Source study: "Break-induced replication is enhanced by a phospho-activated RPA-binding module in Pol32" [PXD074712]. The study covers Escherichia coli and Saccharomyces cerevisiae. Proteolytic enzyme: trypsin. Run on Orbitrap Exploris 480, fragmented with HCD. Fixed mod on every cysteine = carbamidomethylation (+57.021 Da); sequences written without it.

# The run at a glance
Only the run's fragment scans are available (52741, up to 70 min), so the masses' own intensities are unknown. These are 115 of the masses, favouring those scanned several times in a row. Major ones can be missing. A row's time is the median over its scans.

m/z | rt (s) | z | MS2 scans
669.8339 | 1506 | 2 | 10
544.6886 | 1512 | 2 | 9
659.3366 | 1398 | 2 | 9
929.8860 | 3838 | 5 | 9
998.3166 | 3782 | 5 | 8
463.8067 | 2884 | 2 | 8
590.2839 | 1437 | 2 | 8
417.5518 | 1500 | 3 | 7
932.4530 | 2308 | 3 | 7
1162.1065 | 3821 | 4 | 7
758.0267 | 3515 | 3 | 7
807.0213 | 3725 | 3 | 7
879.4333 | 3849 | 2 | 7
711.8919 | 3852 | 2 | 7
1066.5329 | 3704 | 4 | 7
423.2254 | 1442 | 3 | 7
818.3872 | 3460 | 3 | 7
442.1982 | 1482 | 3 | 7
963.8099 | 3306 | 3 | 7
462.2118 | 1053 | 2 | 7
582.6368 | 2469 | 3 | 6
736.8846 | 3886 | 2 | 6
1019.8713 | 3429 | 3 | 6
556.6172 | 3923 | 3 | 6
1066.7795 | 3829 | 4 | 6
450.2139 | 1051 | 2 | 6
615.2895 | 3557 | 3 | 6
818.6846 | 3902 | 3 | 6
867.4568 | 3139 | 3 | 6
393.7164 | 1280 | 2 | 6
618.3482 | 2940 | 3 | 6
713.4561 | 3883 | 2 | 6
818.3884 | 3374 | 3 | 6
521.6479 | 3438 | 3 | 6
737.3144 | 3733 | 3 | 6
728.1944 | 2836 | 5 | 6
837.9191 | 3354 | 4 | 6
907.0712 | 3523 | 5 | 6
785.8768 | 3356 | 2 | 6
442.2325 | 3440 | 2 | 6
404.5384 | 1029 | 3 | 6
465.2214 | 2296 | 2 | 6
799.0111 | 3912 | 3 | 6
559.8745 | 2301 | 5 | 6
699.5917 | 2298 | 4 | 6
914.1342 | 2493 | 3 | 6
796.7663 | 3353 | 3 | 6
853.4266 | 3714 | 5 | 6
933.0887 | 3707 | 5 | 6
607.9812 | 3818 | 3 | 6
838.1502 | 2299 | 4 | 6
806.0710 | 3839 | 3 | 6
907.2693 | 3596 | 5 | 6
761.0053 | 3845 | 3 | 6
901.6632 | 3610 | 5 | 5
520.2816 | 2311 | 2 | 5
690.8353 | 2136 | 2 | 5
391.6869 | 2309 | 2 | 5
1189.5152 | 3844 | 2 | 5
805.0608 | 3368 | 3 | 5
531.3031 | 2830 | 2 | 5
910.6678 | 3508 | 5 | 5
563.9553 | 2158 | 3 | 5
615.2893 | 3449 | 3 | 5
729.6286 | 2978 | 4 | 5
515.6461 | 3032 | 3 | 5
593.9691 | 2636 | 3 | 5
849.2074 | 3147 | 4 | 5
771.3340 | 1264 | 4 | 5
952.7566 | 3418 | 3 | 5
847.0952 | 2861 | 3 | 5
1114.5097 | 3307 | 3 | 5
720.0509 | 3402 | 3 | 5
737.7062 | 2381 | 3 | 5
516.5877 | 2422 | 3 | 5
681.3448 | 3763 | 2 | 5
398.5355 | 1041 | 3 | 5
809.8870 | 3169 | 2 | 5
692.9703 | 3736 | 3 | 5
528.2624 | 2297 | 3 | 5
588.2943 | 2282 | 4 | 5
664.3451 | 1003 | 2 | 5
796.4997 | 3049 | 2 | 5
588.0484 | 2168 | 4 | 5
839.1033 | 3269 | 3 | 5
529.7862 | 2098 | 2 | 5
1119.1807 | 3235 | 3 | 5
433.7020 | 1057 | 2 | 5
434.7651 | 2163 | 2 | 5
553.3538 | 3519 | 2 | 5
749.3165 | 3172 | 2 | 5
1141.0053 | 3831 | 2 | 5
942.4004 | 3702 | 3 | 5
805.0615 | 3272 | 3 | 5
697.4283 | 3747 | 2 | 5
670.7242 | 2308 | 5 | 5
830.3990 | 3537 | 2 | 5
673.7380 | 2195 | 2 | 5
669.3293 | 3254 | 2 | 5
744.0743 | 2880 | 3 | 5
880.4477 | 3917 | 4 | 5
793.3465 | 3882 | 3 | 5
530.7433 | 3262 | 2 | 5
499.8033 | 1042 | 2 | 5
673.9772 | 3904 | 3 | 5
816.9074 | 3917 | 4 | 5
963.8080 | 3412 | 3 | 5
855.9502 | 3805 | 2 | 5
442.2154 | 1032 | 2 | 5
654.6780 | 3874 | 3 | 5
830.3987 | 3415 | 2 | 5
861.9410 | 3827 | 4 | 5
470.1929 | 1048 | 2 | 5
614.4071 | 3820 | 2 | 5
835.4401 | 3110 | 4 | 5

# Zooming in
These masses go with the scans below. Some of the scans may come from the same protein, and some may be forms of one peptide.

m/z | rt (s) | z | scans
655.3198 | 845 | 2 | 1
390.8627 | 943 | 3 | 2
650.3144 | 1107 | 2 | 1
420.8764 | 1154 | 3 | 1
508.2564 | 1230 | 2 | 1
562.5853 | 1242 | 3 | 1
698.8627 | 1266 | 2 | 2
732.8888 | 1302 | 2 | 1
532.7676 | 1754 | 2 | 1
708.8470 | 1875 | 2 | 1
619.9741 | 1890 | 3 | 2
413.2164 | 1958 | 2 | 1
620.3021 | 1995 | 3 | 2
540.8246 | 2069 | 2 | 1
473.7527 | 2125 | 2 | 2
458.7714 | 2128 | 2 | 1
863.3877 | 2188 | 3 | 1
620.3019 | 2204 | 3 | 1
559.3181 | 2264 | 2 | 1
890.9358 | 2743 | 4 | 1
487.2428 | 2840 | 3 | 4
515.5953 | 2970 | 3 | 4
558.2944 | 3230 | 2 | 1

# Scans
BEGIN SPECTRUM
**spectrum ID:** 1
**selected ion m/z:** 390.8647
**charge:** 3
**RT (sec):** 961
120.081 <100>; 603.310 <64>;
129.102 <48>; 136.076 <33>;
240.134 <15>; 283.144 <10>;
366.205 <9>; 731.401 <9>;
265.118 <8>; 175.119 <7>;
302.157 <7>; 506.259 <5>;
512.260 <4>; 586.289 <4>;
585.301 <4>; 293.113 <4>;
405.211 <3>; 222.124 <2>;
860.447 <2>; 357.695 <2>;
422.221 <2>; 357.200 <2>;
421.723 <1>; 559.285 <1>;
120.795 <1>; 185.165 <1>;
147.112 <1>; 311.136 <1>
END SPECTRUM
Ions assigned: 120.081 [imm. F] | 136.076 [imm. Y] | 175.119 [y1] | 265.118 [int(YE-CO)] | 283.144 [a2] | 293.113 [int(YE)] | 302.157 [y5++] | 311.136 [b2] | 357.200 [y6-H2O++] | 357.695 [y6-NH3++] | 366.205 [y6++] | 405.211 [y3] | 421.723 [y7-H2O++] | 422.221 [y7-NH3++] | 506.259 [y4] | 512.260 [y8++] | 585.301 [y5-H2O] | 586.289 [y5-NH3] | 603.310 [y5] | 731.401 [y6] | 860.447 [y7]
Hits:
- FYEKPTTER | near certain

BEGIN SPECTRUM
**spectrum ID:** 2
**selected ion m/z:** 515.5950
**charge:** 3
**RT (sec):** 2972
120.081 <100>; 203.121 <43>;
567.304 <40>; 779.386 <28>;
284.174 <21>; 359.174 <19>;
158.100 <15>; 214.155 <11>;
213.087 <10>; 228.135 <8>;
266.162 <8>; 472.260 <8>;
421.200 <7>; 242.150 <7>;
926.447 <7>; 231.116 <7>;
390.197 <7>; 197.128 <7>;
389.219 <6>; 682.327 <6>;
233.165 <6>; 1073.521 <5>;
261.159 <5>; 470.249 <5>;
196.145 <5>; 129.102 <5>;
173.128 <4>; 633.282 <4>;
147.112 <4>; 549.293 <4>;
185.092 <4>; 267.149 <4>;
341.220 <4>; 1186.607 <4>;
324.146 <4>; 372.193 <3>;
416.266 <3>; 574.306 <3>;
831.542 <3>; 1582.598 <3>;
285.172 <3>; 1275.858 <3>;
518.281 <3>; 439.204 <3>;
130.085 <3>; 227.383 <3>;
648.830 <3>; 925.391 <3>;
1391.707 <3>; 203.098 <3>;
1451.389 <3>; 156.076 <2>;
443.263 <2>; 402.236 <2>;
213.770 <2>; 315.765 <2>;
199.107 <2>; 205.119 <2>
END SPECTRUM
Ions assigned: 120.081 [imm. F] | 129.102 [y1-H2O] | 130.085 [y1-NH3] | 147.112 [y1] | 185.092 [int(PD-CO)] | 203.121 [a2] | 213.087 [int(PD)] | 214.155 [int(QL-CO)] | 228.135 [int(VQ)] | 231.116 [b2] | 233.165 [int(LF-CO)] | 242.150 [int(QL)] | 261.159 [int(LF)] | 266.162 [y2-H2O] | 267.149 [y2-NH3] | 284.174 [y2] | 324.146 [int(WH)] | 341.220 [int(VQL)] | 359.174 [b3] | 389.219 [int(QLF)] | 390.197 [y6++] | 421.200 [int(PWH)] | 470.249 [y3] | 472.260 [b4] | 549.293 [y4-H2O] | 567.304 [y4] | 633.282 [int(PDPWH)] | 648.830 [y10-H2O++] | 682.327 [y5] | 779.386 [y6] | 926.447 [y7] | 1073.521 [y8] | 1186.607 [y9]
Hits:
- MVQLFFPDPWHK | near certain

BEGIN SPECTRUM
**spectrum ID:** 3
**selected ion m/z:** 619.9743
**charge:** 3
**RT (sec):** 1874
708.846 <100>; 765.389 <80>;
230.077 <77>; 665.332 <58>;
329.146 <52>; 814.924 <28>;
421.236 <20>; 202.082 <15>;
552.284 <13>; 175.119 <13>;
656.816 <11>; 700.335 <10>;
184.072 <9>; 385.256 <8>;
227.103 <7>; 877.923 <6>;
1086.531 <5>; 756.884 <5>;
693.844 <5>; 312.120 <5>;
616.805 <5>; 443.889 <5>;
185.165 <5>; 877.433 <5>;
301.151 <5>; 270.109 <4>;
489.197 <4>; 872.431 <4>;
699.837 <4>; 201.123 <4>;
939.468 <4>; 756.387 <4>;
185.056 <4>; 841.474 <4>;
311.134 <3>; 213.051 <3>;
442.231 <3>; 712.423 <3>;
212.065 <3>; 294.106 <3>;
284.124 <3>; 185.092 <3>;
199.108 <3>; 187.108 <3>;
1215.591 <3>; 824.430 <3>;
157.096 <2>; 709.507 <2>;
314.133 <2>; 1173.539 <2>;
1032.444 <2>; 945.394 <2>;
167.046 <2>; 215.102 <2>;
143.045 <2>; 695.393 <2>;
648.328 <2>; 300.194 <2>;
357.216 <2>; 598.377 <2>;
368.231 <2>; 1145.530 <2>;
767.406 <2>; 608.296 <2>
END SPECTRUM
Ions assigned: 157.096 [int(SP-CO)] | 175.119 [y1] | 185.092 [int(SP)] | 187.108 [int(DV-CO)] | 199.108 [int(PE-CO)] | 201.123 [int(IS)] | 202.082 [a2] | 212.065 [b2-H2O] | 213.051 [b2-NH3] | 215.102 [int(DV)] | 227.103 [int(PE)] | 230.077 [b2] | 300.194 [int(VIS)] | 301.151 [a3] | 311.134 [b3-H2O] | 312.120 [b3-NH3] | 314.133 [int(SPE)] | 329.146 [b3] | 368.231 [y3-NH3] | 385.256 [y3] | 421.236 [y7++] | 442.231 [b4] | 489.197 [int(PEFD)] | 552.284 [y9++] | 598.377 [y5] | 616.805 [y10++] | 656.816 [y11-NH3++] | 665.332 [y11++] | 695.393 [y6-NH3] | 699.837 [y12-H2O++] | 700.335 [y12-NH3++] | 708.846 [y12++] | 712.423 [y6] | 756.387 [y13-H2O++] | 756.884 [y13-H2O++ 13C] | 765.389 [y13++] | 814.924 [y14++] | 824.430 [y7-NH3] | 872.431 [y15++] | 939.468 [y8-NH3] | 1086.531 [y9-NH3]
Hits:
- NDVISPEFDENGRPLR | near certain

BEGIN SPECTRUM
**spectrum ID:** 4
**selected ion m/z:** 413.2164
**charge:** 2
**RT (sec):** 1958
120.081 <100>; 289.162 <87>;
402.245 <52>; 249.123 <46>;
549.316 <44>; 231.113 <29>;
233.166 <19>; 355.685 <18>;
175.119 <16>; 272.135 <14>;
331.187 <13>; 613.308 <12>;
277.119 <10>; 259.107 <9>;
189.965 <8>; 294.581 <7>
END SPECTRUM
Ions assigned: 120.081 [imm. F] | 175.119 [y1] | 249.123 [a2] | 259.107 [b2-H2O] | 272.135 [y3-NH3] | 277.119 [b2] | 289.162 [y3] | 402.245 [y4] | 549.316 [y5]
Hits:
- EFFIGGR | near certain

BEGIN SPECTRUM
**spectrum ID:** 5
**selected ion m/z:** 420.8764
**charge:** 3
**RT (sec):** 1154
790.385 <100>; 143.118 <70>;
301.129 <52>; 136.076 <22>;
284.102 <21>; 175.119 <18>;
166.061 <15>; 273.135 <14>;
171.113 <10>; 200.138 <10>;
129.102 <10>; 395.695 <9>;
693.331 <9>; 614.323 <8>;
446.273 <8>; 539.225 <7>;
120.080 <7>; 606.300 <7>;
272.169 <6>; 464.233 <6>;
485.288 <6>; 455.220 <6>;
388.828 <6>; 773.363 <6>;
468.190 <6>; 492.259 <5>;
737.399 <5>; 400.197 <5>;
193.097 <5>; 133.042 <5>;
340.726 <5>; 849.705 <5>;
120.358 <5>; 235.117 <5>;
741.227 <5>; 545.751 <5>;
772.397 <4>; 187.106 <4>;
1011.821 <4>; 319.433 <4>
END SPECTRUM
Ions assigned: 133.042 [imm. C(cam)] | 136.076 [imm. Y] | 143.118 [a2] | 171.113 [b2] | 175.119 [y1] | 235.117 [int(HP)] | 273.135 [int(YH-CO)] | 301.129 [int(YH)] | 395.695 [y7++] | 400.197 [int(VYH)] | 446.273 [y4] | 455.220 [y8-H2O++] | 464.233 [y8++] | 545.751 [y9++] | 606.300 [y5] | 693.331 [y6] | 773.363 [y7-NH3] | 790.385 [y7]
Hits:
- AVYHPSCSLAR | near certain

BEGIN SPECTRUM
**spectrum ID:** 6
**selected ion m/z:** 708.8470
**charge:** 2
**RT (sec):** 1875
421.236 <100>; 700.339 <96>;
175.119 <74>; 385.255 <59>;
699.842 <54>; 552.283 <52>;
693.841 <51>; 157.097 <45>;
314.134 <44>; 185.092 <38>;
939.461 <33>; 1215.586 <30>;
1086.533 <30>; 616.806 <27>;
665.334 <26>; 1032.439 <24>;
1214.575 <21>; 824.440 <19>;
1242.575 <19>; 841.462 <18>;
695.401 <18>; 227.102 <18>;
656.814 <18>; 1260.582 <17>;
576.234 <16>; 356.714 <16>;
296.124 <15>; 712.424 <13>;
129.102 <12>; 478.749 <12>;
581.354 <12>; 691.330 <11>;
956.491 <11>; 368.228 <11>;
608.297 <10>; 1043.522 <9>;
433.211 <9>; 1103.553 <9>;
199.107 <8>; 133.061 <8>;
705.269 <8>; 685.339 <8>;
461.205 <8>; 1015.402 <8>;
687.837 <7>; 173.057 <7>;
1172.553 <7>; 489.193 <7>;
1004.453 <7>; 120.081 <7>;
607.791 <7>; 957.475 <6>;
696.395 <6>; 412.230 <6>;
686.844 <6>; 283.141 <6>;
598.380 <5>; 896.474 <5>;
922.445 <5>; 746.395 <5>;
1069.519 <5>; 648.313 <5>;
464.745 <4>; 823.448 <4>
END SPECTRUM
Relative to scan 3, this peptide measures about 441.22 Da lighter. Recurring here: that scan's y1, y3, y5, y6, y7++, y9++, y10++ and y11++.
Ions assigned: 120.081 [imm. F] | 157.097 [a2] | 175.119 [y1] | 185.092 [b2] | 199.107 [int(PE-CO)] | 227.102 [int(PE)] | 296.124 [b3-H2O] | 314.134 [b3] | 356.714 [y6++] | 368.228 [y3-NH3] | 385.255 [y3] | 412.230 [y7-H2O++] | 421.236 [y7++] | 433.211 [a4] | 461.205 [b4] | 478.749 [y8++] | 552.283 [y9++] | 576.234 [b5] | 581.354 [y5-NH3] | 598.380 [y5] | 608.297 [y10-NH3++] | 616.806 [y10++] | 656.814 [y11-NH3++] | 665.334 [y11++] | 695.401 [y6-NH3] | 699.842 [parent-H2O++] | 700.339 [parent-NH3++] | 705.269 [b6] | 712.424 [y6] | 823.448 [y7-H2O] | 824.440 [y7-NH3] | 841.462 [y7] | 939.461 [y8-NH3] | 956.491 [y8] | 1015.402 [b9-NH3] | 1032.439 [b9] | 1086.533 [y9-NH3] | 1103.553 [y9] | 1214.575 [a11] | 1215.586 [y10-NH3] | 1242.575 [b11]
Hits:
- SPEFDENGRPLR | near certain

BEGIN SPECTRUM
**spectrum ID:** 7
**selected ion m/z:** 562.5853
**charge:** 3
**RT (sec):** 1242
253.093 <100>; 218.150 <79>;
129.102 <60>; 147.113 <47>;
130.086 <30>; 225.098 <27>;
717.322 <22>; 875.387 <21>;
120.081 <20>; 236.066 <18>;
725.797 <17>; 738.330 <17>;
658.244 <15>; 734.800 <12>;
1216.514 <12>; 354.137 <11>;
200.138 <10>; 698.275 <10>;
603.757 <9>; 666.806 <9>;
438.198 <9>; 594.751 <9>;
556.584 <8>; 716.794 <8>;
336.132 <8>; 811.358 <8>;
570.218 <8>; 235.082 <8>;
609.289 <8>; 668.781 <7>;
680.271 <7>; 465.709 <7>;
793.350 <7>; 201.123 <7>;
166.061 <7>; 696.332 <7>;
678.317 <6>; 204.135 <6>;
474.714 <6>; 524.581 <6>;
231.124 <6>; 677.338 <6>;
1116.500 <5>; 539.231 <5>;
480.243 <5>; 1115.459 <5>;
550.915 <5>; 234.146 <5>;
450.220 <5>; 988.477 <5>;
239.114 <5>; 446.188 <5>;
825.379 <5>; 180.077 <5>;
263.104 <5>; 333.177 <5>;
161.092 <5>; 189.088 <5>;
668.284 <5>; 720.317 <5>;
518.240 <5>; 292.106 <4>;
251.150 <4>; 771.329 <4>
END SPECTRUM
Ions assigned: nothing assigned
Hits: no reliable match

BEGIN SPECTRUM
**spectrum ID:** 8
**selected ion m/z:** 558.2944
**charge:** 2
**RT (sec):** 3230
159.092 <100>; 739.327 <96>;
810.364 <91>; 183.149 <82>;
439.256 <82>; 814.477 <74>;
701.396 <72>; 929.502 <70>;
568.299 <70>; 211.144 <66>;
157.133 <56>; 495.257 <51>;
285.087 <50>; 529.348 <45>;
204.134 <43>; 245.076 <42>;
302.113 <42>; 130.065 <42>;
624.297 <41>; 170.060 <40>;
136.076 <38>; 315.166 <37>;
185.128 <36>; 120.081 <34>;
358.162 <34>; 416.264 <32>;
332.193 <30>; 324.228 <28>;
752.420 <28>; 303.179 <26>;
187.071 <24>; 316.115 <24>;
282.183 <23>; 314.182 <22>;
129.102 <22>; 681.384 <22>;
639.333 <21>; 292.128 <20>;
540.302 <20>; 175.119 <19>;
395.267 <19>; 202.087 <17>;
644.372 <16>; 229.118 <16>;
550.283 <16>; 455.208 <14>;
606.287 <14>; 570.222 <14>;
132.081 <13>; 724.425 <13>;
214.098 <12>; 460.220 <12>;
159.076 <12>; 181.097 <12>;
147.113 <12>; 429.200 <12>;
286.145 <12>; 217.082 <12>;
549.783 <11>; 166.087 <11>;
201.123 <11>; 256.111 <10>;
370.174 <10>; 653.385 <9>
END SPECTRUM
Ions assigned: 159.092 [imm. W] | 175.119 [y1] | 302.113 [b2] | 303.179 [y3] | 416.264 [y4] | 529.348 [y5] | 549.783 [parent-NH3++] | 644.372 [y6] | 701.396 [y7] | 814.477 [y8] | 929.502 [y9]
Hits:
- WDLGDIIGAR | near certain

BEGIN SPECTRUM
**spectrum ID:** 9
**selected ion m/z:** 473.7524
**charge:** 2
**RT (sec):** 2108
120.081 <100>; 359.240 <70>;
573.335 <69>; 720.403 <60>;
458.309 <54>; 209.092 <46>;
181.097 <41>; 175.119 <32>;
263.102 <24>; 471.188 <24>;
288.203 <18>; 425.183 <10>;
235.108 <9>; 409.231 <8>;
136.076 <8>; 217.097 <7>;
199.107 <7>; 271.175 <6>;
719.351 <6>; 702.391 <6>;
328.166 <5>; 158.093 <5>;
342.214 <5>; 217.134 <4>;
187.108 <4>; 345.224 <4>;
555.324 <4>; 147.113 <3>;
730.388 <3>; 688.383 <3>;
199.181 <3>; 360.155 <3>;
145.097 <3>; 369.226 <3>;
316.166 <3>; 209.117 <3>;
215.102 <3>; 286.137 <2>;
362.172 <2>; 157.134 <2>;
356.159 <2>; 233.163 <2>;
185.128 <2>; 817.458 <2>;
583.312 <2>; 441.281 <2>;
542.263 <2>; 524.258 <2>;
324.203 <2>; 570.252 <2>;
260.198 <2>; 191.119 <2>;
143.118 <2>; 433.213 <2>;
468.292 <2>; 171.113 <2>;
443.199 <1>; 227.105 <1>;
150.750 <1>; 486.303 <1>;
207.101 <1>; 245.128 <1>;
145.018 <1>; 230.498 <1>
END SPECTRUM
Ions assigned: 120.081 [imm. F] | 143.118 [int(VA-CO)] | 157.134 [int(AL-CO)] | 158.093 [y1-NH3] | 171.113 [int(VA)] | 175.119 [y1] | 185.128 [int(AL)] | 187.108 [int(DV-CO)] | 199.107 [a2] | 209.092 [b2-H2O] | 215.102 [int(DV)] | 217.134 [int(PF-CO)] | 227.105 [b2] | 235.108 [int(FD-CO)] | 245.128 [int(PF)] | 263.102 [int(FD)] | 271.175 [y2-NH3] | 286.137 [int(DVA)] | 288.203 [y2] | 342.214 [y3-NH3] | 356.159 [b3-H2O] | 359.240 [y3] | 360.155 [int(PFD)] | 362.172 [int(FDV)] | 409.231 [y7++] | 441.281 [y4-NH3] | 458.309 [y4] | 471.188 [b4-H2O] | 555.324 [y5-H2O] | 570.252 [b5-H2O] | 573.335 [y5] | 702.391 [y6-H2O] | 720.403 [y6] | 817.458 [y7]
Hits:
- EPFDVALR | near certain

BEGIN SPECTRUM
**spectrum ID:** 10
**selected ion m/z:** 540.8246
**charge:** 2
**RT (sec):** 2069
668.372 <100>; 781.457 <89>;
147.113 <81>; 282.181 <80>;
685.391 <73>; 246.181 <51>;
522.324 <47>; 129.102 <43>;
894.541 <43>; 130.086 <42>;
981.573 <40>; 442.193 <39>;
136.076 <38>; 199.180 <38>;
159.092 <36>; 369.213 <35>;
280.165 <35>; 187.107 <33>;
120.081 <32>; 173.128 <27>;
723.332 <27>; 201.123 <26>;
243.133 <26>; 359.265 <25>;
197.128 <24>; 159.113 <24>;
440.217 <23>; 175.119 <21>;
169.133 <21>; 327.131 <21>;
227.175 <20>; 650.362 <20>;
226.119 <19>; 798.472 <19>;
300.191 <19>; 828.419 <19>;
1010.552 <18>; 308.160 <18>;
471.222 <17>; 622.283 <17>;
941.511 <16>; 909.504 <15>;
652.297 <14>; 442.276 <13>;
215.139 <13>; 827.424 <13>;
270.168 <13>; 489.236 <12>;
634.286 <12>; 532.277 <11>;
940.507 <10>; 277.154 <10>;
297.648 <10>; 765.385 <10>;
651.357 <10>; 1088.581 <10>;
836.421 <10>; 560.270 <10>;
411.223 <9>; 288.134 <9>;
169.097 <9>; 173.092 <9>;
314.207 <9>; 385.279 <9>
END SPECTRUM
Ions assigned: 159.113 [a2] | 169.097 [b2-H2O] | 175.119 [y1] | 187.107 [b2] | 270.168 [y5++] | 282.181 [b3-H2O] | 300.191 [b3] | 314.207 [int(SLI)] | 442.276 [y4] | 650.362 [y6-H2O] | 668.372 [y6] | 781.457 [y7] | 894.541 [y8] | 981.573 [y9]
Hits:
- VSLIEPGPIR | near certain

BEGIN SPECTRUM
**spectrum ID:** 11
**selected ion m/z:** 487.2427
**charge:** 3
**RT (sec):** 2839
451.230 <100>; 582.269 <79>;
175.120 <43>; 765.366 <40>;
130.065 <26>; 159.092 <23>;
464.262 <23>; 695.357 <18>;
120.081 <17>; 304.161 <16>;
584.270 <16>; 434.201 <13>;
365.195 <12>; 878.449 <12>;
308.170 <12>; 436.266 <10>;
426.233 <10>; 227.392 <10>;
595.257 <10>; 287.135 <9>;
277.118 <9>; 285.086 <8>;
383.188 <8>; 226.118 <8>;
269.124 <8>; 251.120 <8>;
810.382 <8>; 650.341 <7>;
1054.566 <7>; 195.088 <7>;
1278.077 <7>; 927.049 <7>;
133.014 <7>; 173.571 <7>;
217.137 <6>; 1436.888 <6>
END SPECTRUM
Ions assigned: 120.081 [imm. F] | 159.092 [imm. W] | 175.120 [y1] | 195.088 [int(GH)] | 226.118 [y3++] | 277.118 [int(FE)] | 287.135 [y2-NH3] | 304.161 [y2] | 308.170 [b3] | 365.195 [b4] | 383.188 [b7++] | 434.201 [y3-NH3] | 436.266 [a5] | 451.230 [y3] | 464.262 [b5] | 582.269 [y4] | 650.341 [b6] | 695.357 [y5] | 765.366 [b7] | 810.382 [y6] | 878.449 [b8]
Hits:
- LGHGVWDLMFER | near certain

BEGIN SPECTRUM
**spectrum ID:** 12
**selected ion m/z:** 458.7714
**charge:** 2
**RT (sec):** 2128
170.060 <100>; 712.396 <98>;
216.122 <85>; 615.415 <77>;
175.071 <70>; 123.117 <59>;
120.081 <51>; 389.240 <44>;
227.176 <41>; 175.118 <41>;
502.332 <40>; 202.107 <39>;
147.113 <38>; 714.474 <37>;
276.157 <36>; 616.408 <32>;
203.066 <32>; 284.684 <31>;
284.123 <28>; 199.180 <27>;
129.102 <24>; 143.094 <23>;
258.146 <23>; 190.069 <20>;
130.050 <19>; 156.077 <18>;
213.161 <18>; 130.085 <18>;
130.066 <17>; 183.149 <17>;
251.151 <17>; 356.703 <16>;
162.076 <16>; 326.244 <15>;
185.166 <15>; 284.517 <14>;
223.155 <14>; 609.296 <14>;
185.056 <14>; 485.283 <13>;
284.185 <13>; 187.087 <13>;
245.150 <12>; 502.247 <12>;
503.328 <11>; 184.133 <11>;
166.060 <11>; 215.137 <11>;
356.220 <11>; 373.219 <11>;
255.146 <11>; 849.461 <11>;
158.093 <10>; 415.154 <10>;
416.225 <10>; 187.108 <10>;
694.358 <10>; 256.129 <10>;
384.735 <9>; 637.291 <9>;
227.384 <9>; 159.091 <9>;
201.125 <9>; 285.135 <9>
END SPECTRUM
Ions assigned: 129.102 [y1-H2O] | 130.085 [y1-NH3] | 147.113 [y1] | 175.071 [a2] | 185.056 [b2-H2O] | 203.066 [b2] | 258.146 [y2-H2O] | 276.157 [y2] | 284.123 [b3-H2O] | 326.244 [int(VLL)] | 356.220 [int(LLE)] | 389.240 [y3] | 502.332 [y4] | 615.415 [y5] | 714.474 [y6]
Hits:
- DSVLLLEK | near certain

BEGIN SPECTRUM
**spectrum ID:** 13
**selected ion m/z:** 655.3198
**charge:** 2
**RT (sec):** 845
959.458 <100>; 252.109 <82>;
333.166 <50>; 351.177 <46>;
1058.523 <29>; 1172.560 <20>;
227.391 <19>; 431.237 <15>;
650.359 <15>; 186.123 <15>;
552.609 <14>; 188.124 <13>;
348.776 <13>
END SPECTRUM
Ions assigned: 252.109 [b2] | 333.166 [b3-H2O] | 351.177 [b3] | 431.237 [y3] | 959.458 [y9] | 1058.523 [y10] | 1172.560 [y11]
Hits:
- HNVPAGSESHFK | very likely

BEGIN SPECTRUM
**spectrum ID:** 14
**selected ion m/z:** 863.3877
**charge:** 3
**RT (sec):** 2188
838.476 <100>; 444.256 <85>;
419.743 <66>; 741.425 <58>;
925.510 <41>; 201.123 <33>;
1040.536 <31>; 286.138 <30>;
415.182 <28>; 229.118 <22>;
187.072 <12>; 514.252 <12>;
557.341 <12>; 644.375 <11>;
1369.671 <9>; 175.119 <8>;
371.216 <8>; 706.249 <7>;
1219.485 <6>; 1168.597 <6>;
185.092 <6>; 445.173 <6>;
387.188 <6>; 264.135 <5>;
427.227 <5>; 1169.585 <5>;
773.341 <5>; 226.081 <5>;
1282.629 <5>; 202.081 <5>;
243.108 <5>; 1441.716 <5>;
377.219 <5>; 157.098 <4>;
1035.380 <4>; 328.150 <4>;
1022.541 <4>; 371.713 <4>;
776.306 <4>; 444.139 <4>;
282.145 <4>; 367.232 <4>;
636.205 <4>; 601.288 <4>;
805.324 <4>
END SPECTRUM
Ions assigned: 157.098 [int(SP-CO)] | 175.119 [y1] | 185.092 [int(SP)] | 187.072 [int(GE)] | 201.123 [a2] | 202.081 [int(SN)] | 229.118 [b2] | 243.108 [int(NQ)] | 264.135 [int(SPP-H2O)] | 282.145 [int(SPP)] | 286.138 [b3] | 371.216 [y7++] | 387.188 [a4] | 415.182 [b4] | 419.743 [y8++] | 427.227 [y4-NH3] | 444.256 [y4] | 514.252 [b5] | 557.341 [y5] | 601.288 [b6] | 644.375 [y6] | 741.425 [y7] | 838.476 [y8] | 925.510 [y9] | 1040.536 [y10] | 1168.597 [y11] | 1219.485 [b12] | 1282.629 [y12] | 1369.671 [y13]
Hits:
- DLGEVSGDSCQASNQDSPPSIPTAR | near certain

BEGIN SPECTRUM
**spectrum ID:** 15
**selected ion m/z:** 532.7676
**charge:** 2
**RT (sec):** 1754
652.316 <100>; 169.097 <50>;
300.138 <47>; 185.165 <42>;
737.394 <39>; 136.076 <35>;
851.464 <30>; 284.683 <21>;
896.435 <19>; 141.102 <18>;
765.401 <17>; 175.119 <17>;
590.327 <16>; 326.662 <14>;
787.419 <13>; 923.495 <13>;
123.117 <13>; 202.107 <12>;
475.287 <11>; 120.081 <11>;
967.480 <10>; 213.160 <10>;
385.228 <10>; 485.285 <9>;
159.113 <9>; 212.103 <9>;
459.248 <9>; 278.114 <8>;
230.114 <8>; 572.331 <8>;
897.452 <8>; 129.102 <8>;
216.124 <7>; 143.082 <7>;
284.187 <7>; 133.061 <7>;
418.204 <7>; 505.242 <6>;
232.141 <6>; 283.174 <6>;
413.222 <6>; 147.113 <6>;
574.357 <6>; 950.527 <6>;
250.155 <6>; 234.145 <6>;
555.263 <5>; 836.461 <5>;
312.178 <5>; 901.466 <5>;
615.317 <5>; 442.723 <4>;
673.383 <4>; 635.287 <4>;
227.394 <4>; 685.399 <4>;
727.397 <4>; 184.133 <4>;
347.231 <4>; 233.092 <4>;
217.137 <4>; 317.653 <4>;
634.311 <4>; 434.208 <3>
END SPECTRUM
Ions assigned: 141.102 [a2] | 169.097 [b2] | 175.119 [y1] | 232.141 [y2] | 300.138 [b3] | 317.653 [y6-H2O++] | 326.662 [y6++] | 385.228 [a4] | 413.222 [b4] | 418.204 [y4] | 555.263 [y5] | 634.311 [y6-H2O] | 635.287 [y6-NH3] | 652.316 [y6] | 765.401 [y7] | 896.435 [y8] | 967.480 [y9]
Hits:
- PAMLPHGEGR | near certain

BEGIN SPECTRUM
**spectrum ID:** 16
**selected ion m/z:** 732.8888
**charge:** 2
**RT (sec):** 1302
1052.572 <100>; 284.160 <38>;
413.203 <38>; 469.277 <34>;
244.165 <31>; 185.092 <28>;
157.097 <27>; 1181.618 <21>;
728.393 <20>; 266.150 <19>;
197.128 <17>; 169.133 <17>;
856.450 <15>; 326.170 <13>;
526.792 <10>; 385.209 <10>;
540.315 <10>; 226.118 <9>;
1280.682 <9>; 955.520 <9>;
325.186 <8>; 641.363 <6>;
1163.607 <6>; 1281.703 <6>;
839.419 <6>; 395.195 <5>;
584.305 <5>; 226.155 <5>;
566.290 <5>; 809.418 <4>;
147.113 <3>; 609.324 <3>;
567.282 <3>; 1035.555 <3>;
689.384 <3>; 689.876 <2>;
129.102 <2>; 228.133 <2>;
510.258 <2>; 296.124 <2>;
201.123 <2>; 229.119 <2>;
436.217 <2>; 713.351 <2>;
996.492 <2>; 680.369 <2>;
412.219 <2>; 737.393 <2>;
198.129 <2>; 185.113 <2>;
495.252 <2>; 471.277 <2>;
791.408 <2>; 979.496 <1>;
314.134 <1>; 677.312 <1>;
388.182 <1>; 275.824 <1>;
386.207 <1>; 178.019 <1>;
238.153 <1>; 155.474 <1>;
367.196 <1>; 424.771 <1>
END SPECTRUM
Ions assigned: 129.102 [y1-H2O] | 147.113 [y1] | 157.097 [a2] | 169.133 [int(PV-CO)] | 185.092 [b2] | 197.128 [int(PV)] | 201.123 [int(VE-CO)] | 226.118 [int(PQ)] | 226.155 [y2-H2O] | 228.133 [int(VQ)] | 229.119 [int(VE)] | 244.165 [y2] | 266.150 [b3-H2O] | 284.160 [b3] | 325.186 [int(PVQ)] | 326.170 [int(PVE)] | 385.209 [a4] | 388.182 [int(QSTA)] | 395.195 [b4-H2O] | 412.219 [int(PVQS)] | 413.203 [b4] | 469.277 [y4] | 510.258 [b5] | 526.792 [y10++] | 540.315 [y5] | 584.305 [int(PVQSTA)] | 609.324 [b6] | 641.363 [y6] | 680.369 [y13-H2O++] | 728.393 [y7] | 839.419 [y8-NH3] | 856.450 [y8] | 955.520 [y9] | 996.492 [b10] | 1035.555 [y10-NH3] | 1052.572 [y10] | 1163.607 [y11-H2O] | 1181.618 [y11] | 1280.682 [y12]
Hits:
- SPVEPVQSTAPQPK | near certain

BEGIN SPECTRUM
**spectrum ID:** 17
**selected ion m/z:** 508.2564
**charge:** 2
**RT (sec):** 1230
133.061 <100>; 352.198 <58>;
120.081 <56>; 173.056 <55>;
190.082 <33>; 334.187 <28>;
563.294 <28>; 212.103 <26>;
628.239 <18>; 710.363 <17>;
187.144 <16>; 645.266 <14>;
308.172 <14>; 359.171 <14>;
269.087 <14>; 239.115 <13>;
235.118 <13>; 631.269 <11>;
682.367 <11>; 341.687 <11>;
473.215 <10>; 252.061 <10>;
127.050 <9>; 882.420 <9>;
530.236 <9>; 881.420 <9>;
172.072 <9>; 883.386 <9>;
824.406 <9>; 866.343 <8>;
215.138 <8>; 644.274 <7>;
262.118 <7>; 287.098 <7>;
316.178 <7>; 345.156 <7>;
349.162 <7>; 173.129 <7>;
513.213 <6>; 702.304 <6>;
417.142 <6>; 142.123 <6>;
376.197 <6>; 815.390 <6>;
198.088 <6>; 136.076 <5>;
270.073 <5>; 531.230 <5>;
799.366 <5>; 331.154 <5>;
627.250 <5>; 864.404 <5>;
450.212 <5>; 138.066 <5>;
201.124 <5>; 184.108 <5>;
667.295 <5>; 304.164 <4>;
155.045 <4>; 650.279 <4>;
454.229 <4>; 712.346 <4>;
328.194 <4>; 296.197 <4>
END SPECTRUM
Ions assigned: 173.129 [a2] | 201.124 [b2] | 296.197 [b3-H2O] | 304.164 [y2] | 450.212 [y8-NH3++] | 631.269 [y5] | 702.304 [y6] | 712.346 [b7] | 815.390 [y7]
Hits:
- VTIAPDDER | very likely

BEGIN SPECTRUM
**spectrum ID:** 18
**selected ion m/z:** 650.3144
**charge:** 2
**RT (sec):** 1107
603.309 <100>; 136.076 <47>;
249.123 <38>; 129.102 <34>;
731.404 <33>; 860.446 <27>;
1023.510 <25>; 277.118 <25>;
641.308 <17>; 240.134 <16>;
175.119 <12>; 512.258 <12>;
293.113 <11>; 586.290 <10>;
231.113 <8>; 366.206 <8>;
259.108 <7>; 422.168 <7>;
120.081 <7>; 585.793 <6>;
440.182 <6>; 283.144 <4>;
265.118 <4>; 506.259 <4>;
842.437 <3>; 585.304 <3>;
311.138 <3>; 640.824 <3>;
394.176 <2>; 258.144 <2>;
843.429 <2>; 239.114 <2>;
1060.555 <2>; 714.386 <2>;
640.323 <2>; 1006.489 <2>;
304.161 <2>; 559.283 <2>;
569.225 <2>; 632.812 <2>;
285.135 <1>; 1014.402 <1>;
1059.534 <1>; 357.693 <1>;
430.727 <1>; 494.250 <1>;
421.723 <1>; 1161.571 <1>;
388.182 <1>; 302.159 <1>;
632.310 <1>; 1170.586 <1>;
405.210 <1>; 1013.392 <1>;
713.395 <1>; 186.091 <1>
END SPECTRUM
Against scan 1, this peptide measures about 129.04 Da heavier. Recurring here: scan 1's y3, y4, y5, y5++, y6, y6++, y7 and y8++. Moved by the same mass: that scan's b2 to 440.182 (b3 here).
Ions assigned: 120.081 [imm. F] | 136.076 [imm. Y] | 175.119 [y1] | 240.134 [int(EK-H2O)] | 249.123 [a2] | 258.144 [int(EK)] | 259.108 [b2-H2O] | 265.118 [int(YE-CO)] | 277.118 [b2] | 283.144 [int(FY-CO)] | 293.113 [int(YE)] | 302.159 [y5++] | 304.161 [y2] | 311.138 [int(FY)] | 357.693 [y6-NH3++] | 366.206 [y6++] | 388.182 [y3-NH3] | 405.210 [y3] | 421.723 [y7-H2O++] | 422.168 [b3-H2O] | 430.727 [y7++] | 440.182 [b3] | 506.259 [y4] | 512.258 [y8++] | 569.225 [b4] | 585.304 [y5-H2O] | 585.793 [y9++] | 603.309 [y5] | 641.308 [parent-H2O++] | 713.395 [y6-H2O] | 731.404 [y6] | 842.437 [y7-H2O] | 860.446 [y7] | 1006.489 [y8-NH3] | 1023.510 [y8] | 1170.586 [y9]
Hits:
- EFYEKPTTER | near certain

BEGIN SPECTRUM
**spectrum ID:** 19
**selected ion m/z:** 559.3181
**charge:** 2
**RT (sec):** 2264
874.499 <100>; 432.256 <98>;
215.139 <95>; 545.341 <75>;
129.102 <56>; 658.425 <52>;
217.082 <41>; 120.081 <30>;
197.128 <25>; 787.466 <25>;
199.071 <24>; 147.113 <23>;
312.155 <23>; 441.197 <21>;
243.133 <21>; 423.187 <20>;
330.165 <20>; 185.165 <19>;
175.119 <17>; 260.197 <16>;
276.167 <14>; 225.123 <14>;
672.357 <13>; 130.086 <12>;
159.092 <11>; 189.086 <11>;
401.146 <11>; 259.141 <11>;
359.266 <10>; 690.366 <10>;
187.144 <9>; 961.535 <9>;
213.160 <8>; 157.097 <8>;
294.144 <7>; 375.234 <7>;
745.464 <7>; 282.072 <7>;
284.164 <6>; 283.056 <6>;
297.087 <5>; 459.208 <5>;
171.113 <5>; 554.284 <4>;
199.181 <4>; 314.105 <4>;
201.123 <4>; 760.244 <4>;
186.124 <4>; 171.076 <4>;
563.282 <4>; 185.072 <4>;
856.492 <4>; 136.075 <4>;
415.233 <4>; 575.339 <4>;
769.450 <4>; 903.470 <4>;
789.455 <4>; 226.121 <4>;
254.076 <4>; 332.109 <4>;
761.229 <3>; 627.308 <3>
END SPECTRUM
Ions assigned: 129.102 [a2] | 130.086 [y1-NH3] | 147.113 [y1] | 157.097 [b2] | 159.092 [imm. W] | 226.121 [b3-H2O] | 260.197 [y2] | 359.266 [y3] | 745.464 [y6] | 856.492 [y7-H2O] | 874.499 [y7] | 961.535 [y8]
Hits:
- GVSETWVVLK | very likely
Probable co-eluting peptide: ELSELIGVTR (2+, m/z 558.82): 175.119 [y1] | 243.133 [b2] | 276.167 [y2] | 330.165 [b3] | 375.234 [y3] | 432.256 [y4] | 459.208 [b4] | 545.341 [y5] | 658.425 [y6] | 787.466 [y7]

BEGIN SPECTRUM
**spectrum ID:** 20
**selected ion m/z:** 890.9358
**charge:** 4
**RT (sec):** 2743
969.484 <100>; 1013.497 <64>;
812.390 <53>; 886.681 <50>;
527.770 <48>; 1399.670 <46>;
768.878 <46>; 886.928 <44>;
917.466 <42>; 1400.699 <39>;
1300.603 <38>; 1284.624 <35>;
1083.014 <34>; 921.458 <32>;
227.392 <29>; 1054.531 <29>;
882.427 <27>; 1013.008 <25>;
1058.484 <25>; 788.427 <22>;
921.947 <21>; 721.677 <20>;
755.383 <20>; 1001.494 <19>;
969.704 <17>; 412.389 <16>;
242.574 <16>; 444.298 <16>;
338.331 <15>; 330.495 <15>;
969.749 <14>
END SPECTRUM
Ions assigned: 527.770 [y9++] | 768.878 [b13++] | 788.427 [y7] | 812.390 [b14++] | 886.681 [parent-NH3++++] | 886.928 [parent-NH3++++ 13C] | 917.466 [y8] | 969.484 [y19++] | 1013.008 [y20++] | 1054.531 [y9] | 1058.484 [b9] | 1083.014 [b20++] | 1300.603 [b11] | 1399.670 [b12]
Hits:
- DRPEQDFLGIEVHSPGVGACLASAHEEGLSNLR | very likely

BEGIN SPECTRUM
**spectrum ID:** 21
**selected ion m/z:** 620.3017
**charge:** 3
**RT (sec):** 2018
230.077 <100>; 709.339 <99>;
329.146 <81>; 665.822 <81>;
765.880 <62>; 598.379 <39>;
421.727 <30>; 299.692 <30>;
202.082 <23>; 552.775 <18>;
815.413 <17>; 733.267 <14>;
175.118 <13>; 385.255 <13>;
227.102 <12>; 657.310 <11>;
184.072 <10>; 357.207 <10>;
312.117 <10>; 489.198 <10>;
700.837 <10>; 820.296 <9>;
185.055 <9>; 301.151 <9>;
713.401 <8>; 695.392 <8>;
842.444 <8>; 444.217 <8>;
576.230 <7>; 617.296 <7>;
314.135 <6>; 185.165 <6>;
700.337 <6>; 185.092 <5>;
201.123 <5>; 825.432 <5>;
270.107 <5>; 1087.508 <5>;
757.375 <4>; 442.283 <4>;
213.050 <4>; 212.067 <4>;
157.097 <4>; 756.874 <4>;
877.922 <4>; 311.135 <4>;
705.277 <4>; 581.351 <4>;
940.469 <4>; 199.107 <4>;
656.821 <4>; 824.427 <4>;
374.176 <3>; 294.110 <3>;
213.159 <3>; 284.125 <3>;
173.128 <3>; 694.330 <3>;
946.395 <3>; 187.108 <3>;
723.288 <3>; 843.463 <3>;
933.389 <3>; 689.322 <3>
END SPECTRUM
Relative to scan 3, this peptide measures about 0.98 Da heavier. Shared peaks include that scan's b2, b3, y1, y3 and y5. Shifted by that mass, divided by the ion's charge: that scan's y6 to 713.401, y7++ to 421.727, y9++ to 552.775, y10++ to 617.296, y11++ to 665.822.
Ions assigned: 157.097 [int(SP-CO)] | 173.128 [int(IS-CO)] | 175.118 [y1] | 185.092 [int(SP)] | 185.165 [int(VI-CO)] | 199.107 [int(PE-CO)] | 201.123 [int(IS)] | 202.082 [a2] | 212.067 [b2-H2O] | 213.050 [b2-NH3] | 213.159 [int(VI)] | 227.102 [int(PE)] | 230.077 [b2] | 299.692 [y5++] | 301.151 [a3] | 311.135 [b3-H2O] | 312.117 [b3-NH3] | 314.135 [int(SPE)] | 329.146 [b3] | 357.207 [y6++] | 385.255 [y3] | 421.727 [y7++] | 489.198 [int(PEFD)] | 552.775 [y9++] | 581.351 [y5-NH3] | 598.379 [y5] | 617.296 [y10++] | 656.821 [y11-H2O++] | 657.310 [y11-NH3++] | 665.822 [y11++] | 700.337 [y12-H2O++] | 700.837 [y12-H2O++ 13C] | 709.339 [y12++] | 713.401 [y6] | 733.267 [int(PEFDEN[+0.9840])] | 756.874 [y13-H2O++] | 757.375 [y13-H2O++ 13C] | 765.880 [y13++] | 815.413 [y14++] | 842.444 [y7] | 1087.508 [y9-NH3]
Hits:
- NDVISPEFDEN[+0.9840]GRPLR | near certain

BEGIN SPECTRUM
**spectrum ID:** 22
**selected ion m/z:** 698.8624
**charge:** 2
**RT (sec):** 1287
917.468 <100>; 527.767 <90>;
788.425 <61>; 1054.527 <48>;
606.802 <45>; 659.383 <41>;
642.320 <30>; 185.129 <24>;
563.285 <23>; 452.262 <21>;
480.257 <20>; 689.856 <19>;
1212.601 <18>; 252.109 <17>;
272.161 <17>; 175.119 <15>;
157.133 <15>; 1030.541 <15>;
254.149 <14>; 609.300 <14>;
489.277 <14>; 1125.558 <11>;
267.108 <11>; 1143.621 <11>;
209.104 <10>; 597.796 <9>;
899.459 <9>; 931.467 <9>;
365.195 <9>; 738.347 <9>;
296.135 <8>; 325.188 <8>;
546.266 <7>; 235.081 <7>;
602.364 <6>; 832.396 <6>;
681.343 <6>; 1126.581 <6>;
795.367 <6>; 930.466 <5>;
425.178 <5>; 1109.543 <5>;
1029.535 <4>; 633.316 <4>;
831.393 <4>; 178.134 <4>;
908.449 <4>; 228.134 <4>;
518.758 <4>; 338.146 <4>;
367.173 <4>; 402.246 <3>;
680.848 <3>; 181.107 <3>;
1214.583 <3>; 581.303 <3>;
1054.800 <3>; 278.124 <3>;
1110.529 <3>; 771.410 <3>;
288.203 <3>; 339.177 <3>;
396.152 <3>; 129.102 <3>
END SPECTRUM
Against scan 20, the neutral mass is about 2164.00 Da lighter. The peaks in common include scan 20's y7, y8, y9 and y9++.
Ions assigned: 157.133 [a2] | 175.119 [y1] | 181.107 [int(AH-CO)] | 185.129 [b2] | 209.104 [int(AH)] | 228.134 [int(NL)] | 254.149 [b3-H2O] | 267.108 [int(HE)] | 272.161 [b3] | 278.124 [int(SAH-H2O)] | 288.203 [y2] | 296.135 [int(SAH)] | 325.188 [b4-H2O] | 338.146 [int(AHE)] | 367.173 [int(ASAH)] | 396.152 [int(HEE)] | 402.246 [y3] | 425.178 [int(SAHE)] | 452.262 [a5] | 480.257 [b5] | 489.277 [y4] | 518.758 [y9-H2O++] | 527.767 [y9++] | 563.285 [y10++] | 581.303 [a6] | 597.796 [y11-H2O++] | 602.364 [y5] | 606.802 [y11++] | 609.300 [b6] | 633.316 [y12-H2O++] | 642.320 [y12++] | 659.383 [y6] | 689.856 [parent-H2O++] | 738.347 [b7] | 788.425 [y7] | 795.367 [b8] | 899.459 [y8-H2O] | 908.449 [b9] | 917.468 [y8] | 1054.527 [y9] | 1125.558 [y10] | 1212.601 [y11]
Hits:
- LASAHEEGLSNLR | near certain

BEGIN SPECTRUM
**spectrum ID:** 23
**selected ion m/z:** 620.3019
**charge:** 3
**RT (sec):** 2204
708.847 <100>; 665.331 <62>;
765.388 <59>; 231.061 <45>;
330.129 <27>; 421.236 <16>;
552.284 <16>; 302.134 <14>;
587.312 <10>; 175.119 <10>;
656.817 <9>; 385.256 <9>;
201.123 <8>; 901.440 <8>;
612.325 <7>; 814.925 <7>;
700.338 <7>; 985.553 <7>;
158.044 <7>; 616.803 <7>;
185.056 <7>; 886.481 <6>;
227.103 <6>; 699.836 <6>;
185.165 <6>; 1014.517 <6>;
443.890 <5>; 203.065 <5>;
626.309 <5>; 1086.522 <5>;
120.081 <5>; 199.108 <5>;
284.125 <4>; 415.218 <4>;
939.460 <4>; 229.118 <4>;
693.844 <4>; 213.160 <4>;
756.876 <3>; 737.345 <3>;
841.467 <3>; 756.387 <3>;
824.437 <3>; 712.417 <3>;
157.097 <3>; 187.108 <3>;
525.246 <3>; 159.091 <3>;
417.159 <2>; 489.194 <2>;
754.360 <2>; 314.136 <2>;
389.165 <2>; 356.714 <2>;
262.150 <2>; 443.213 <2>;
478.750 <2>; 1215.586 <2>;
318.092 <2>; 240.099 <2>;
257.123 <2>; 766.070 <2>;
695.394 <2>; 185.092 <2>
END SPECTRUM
Compared with scan 3, the neutral mass is about 0.98 Da heavier. Recurring here: scan 3's y6, y7++, y9++, y10++, y11++, y12++, y13++ and y14++. Moved by the same mass: scan 3's b2 to 231.061, b3 to 330.129, b4 to 443.213.
Ions assigned: 120.081 [imm. F] | 157.097 [int(SP-CO)] | 175.119 [y1] | 185.092 [int(SP)] | 185.165 [int(VI-CO)] | 199.108 [int(PE-CO)] | 201.123 [int(IS)] | 203.065 [a2] | 213.160 [int(VI)] | 227.103 [int(PE)] | 231.061 [b2] | 302.134 [a3] | 314.136 [int(SPE)] | 330.129 [b3] | 356.714 [y6++] | 385.256 [y3] | 415.218 [a4] | 421.236 [y7++] | 443.213 [b4] | 478.750 [y8++] | 552.284 [y9++] | 616.803 [y10++] | 656.817 [y11-NH3++] | 665.331 [y11++] | 695.394 [y6-NH3] | 699.836 [y12-H2O++] | 700.338 [y12-NH3++] | 708.847 [y12++] | 712.417 [y6] | 756.387 [y13-H2O++] | 756.876 [y13-NH3++] | 765.388 [y13++] | 814.925 [y14++] | 824.437 [y7-NH3] | 841.467 [y7] | 939.460 [y8-NH3] | 1215.586 [y10-NH3]
Hits:
- N[+0.9840]DVISPEFDENGRPLR | near certain

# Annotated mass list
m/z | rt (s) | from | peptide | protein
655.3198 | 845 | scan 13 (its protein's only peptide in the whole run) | HNVPAGSESHFK | bolA (rests on one peptide)
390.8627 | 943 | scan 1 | FYEKPTTER | rpsU
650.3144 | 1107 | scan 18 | EFYEKPTTER | rpsU
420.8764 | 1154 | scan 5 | AVYHPSCSLAR | ykgE
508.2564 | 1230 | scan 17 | VTIAPDDER | ygfZ
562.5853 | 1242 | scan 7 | unknown | -
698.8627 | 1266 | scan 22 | LASAHEEGLSNLR | trmB
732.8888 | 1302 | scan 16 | SPVEPVQSTAPQPK | rcsF
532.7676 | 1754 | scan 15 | PAMLPHGEGR | ybbO
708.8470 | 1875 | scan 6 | SPEFDENGRPLR | trmB
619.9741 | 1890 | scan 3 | NDVISPEFDENGRPLR | trmB
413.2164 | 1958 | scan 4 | EFFIGGR | lysU (or a close relative)
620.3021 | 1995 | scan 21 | NDVISPEFDEN[+0.9840]GRPLR | trmB
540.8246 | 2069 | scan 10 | VSLIEPGPIR | ybbO
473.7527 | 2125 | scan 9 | EPFDVALR | rpsU
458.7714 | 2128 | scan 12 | DSVLLLEK | ykgE
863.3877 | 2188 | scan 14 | DLGEVSGDSCQASNQDSPPSIPTAR | rcsF
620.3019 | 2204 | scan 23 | N[+0.9840]DVISPEFDENGRPLR | trmB
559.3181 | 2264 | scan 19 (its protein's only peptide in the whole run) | GVSETWVVLK | gsiC (rests on one peptide)
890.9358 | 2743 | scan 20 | DRPEQDFLGIEVHSPGVGACLASAHEEGLSNLR | trmB
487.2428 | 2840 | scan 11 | LGHGVWDLMFER | trmB
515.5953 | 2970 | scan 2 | MVQLFFPDPWHK | trmB
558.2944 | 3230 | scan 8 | WDLGDIIGAR | lysU

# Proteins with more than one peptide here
- Scans 1, 9 and 18: 3 peptides of Small ribosomal subunit protein bS21 (rpsU, P68681). These scans cover residues 10-17 and 36-45 of its 71 residues.
- Scans 2, 3, 6, 11, 20, 21, 22 and 23: 6 peptides of tRNA (guanine-N(7)-)-methyltransferase (trmB, P0A8I6). These scans cover residues 3-18, 84-116, 137-148 and 226-237 of its 239 residues.
- Scans 4 and 8: 2 peptides of Lysine--tRNA ligase, heat inducible (lysU, P0A8N6). These scans cover residues 116-125 and 415-421 of its 505 residues. 1 of the peptides could also come from a close relative.
- Scans 5 and 12: 2 peptides of Uncharacterized protein YkgE (ykgE, P77252). These scans cover residues 21-28 and 132-142 of its 239 residues.
- Scans 10 and 15: 2 peptides of Uncharacterized oxidoreductase YbbO (ybbO, P0AFP4). These scans cover residues 131-140 and 184-193 of its 269 residues.
- Scans 14 and 16: 2 peptides of Outer membrane lipoprotein RcsF (rcsF, P69411). These scans cover residues 22-35 and 65-89 of its 134 residues.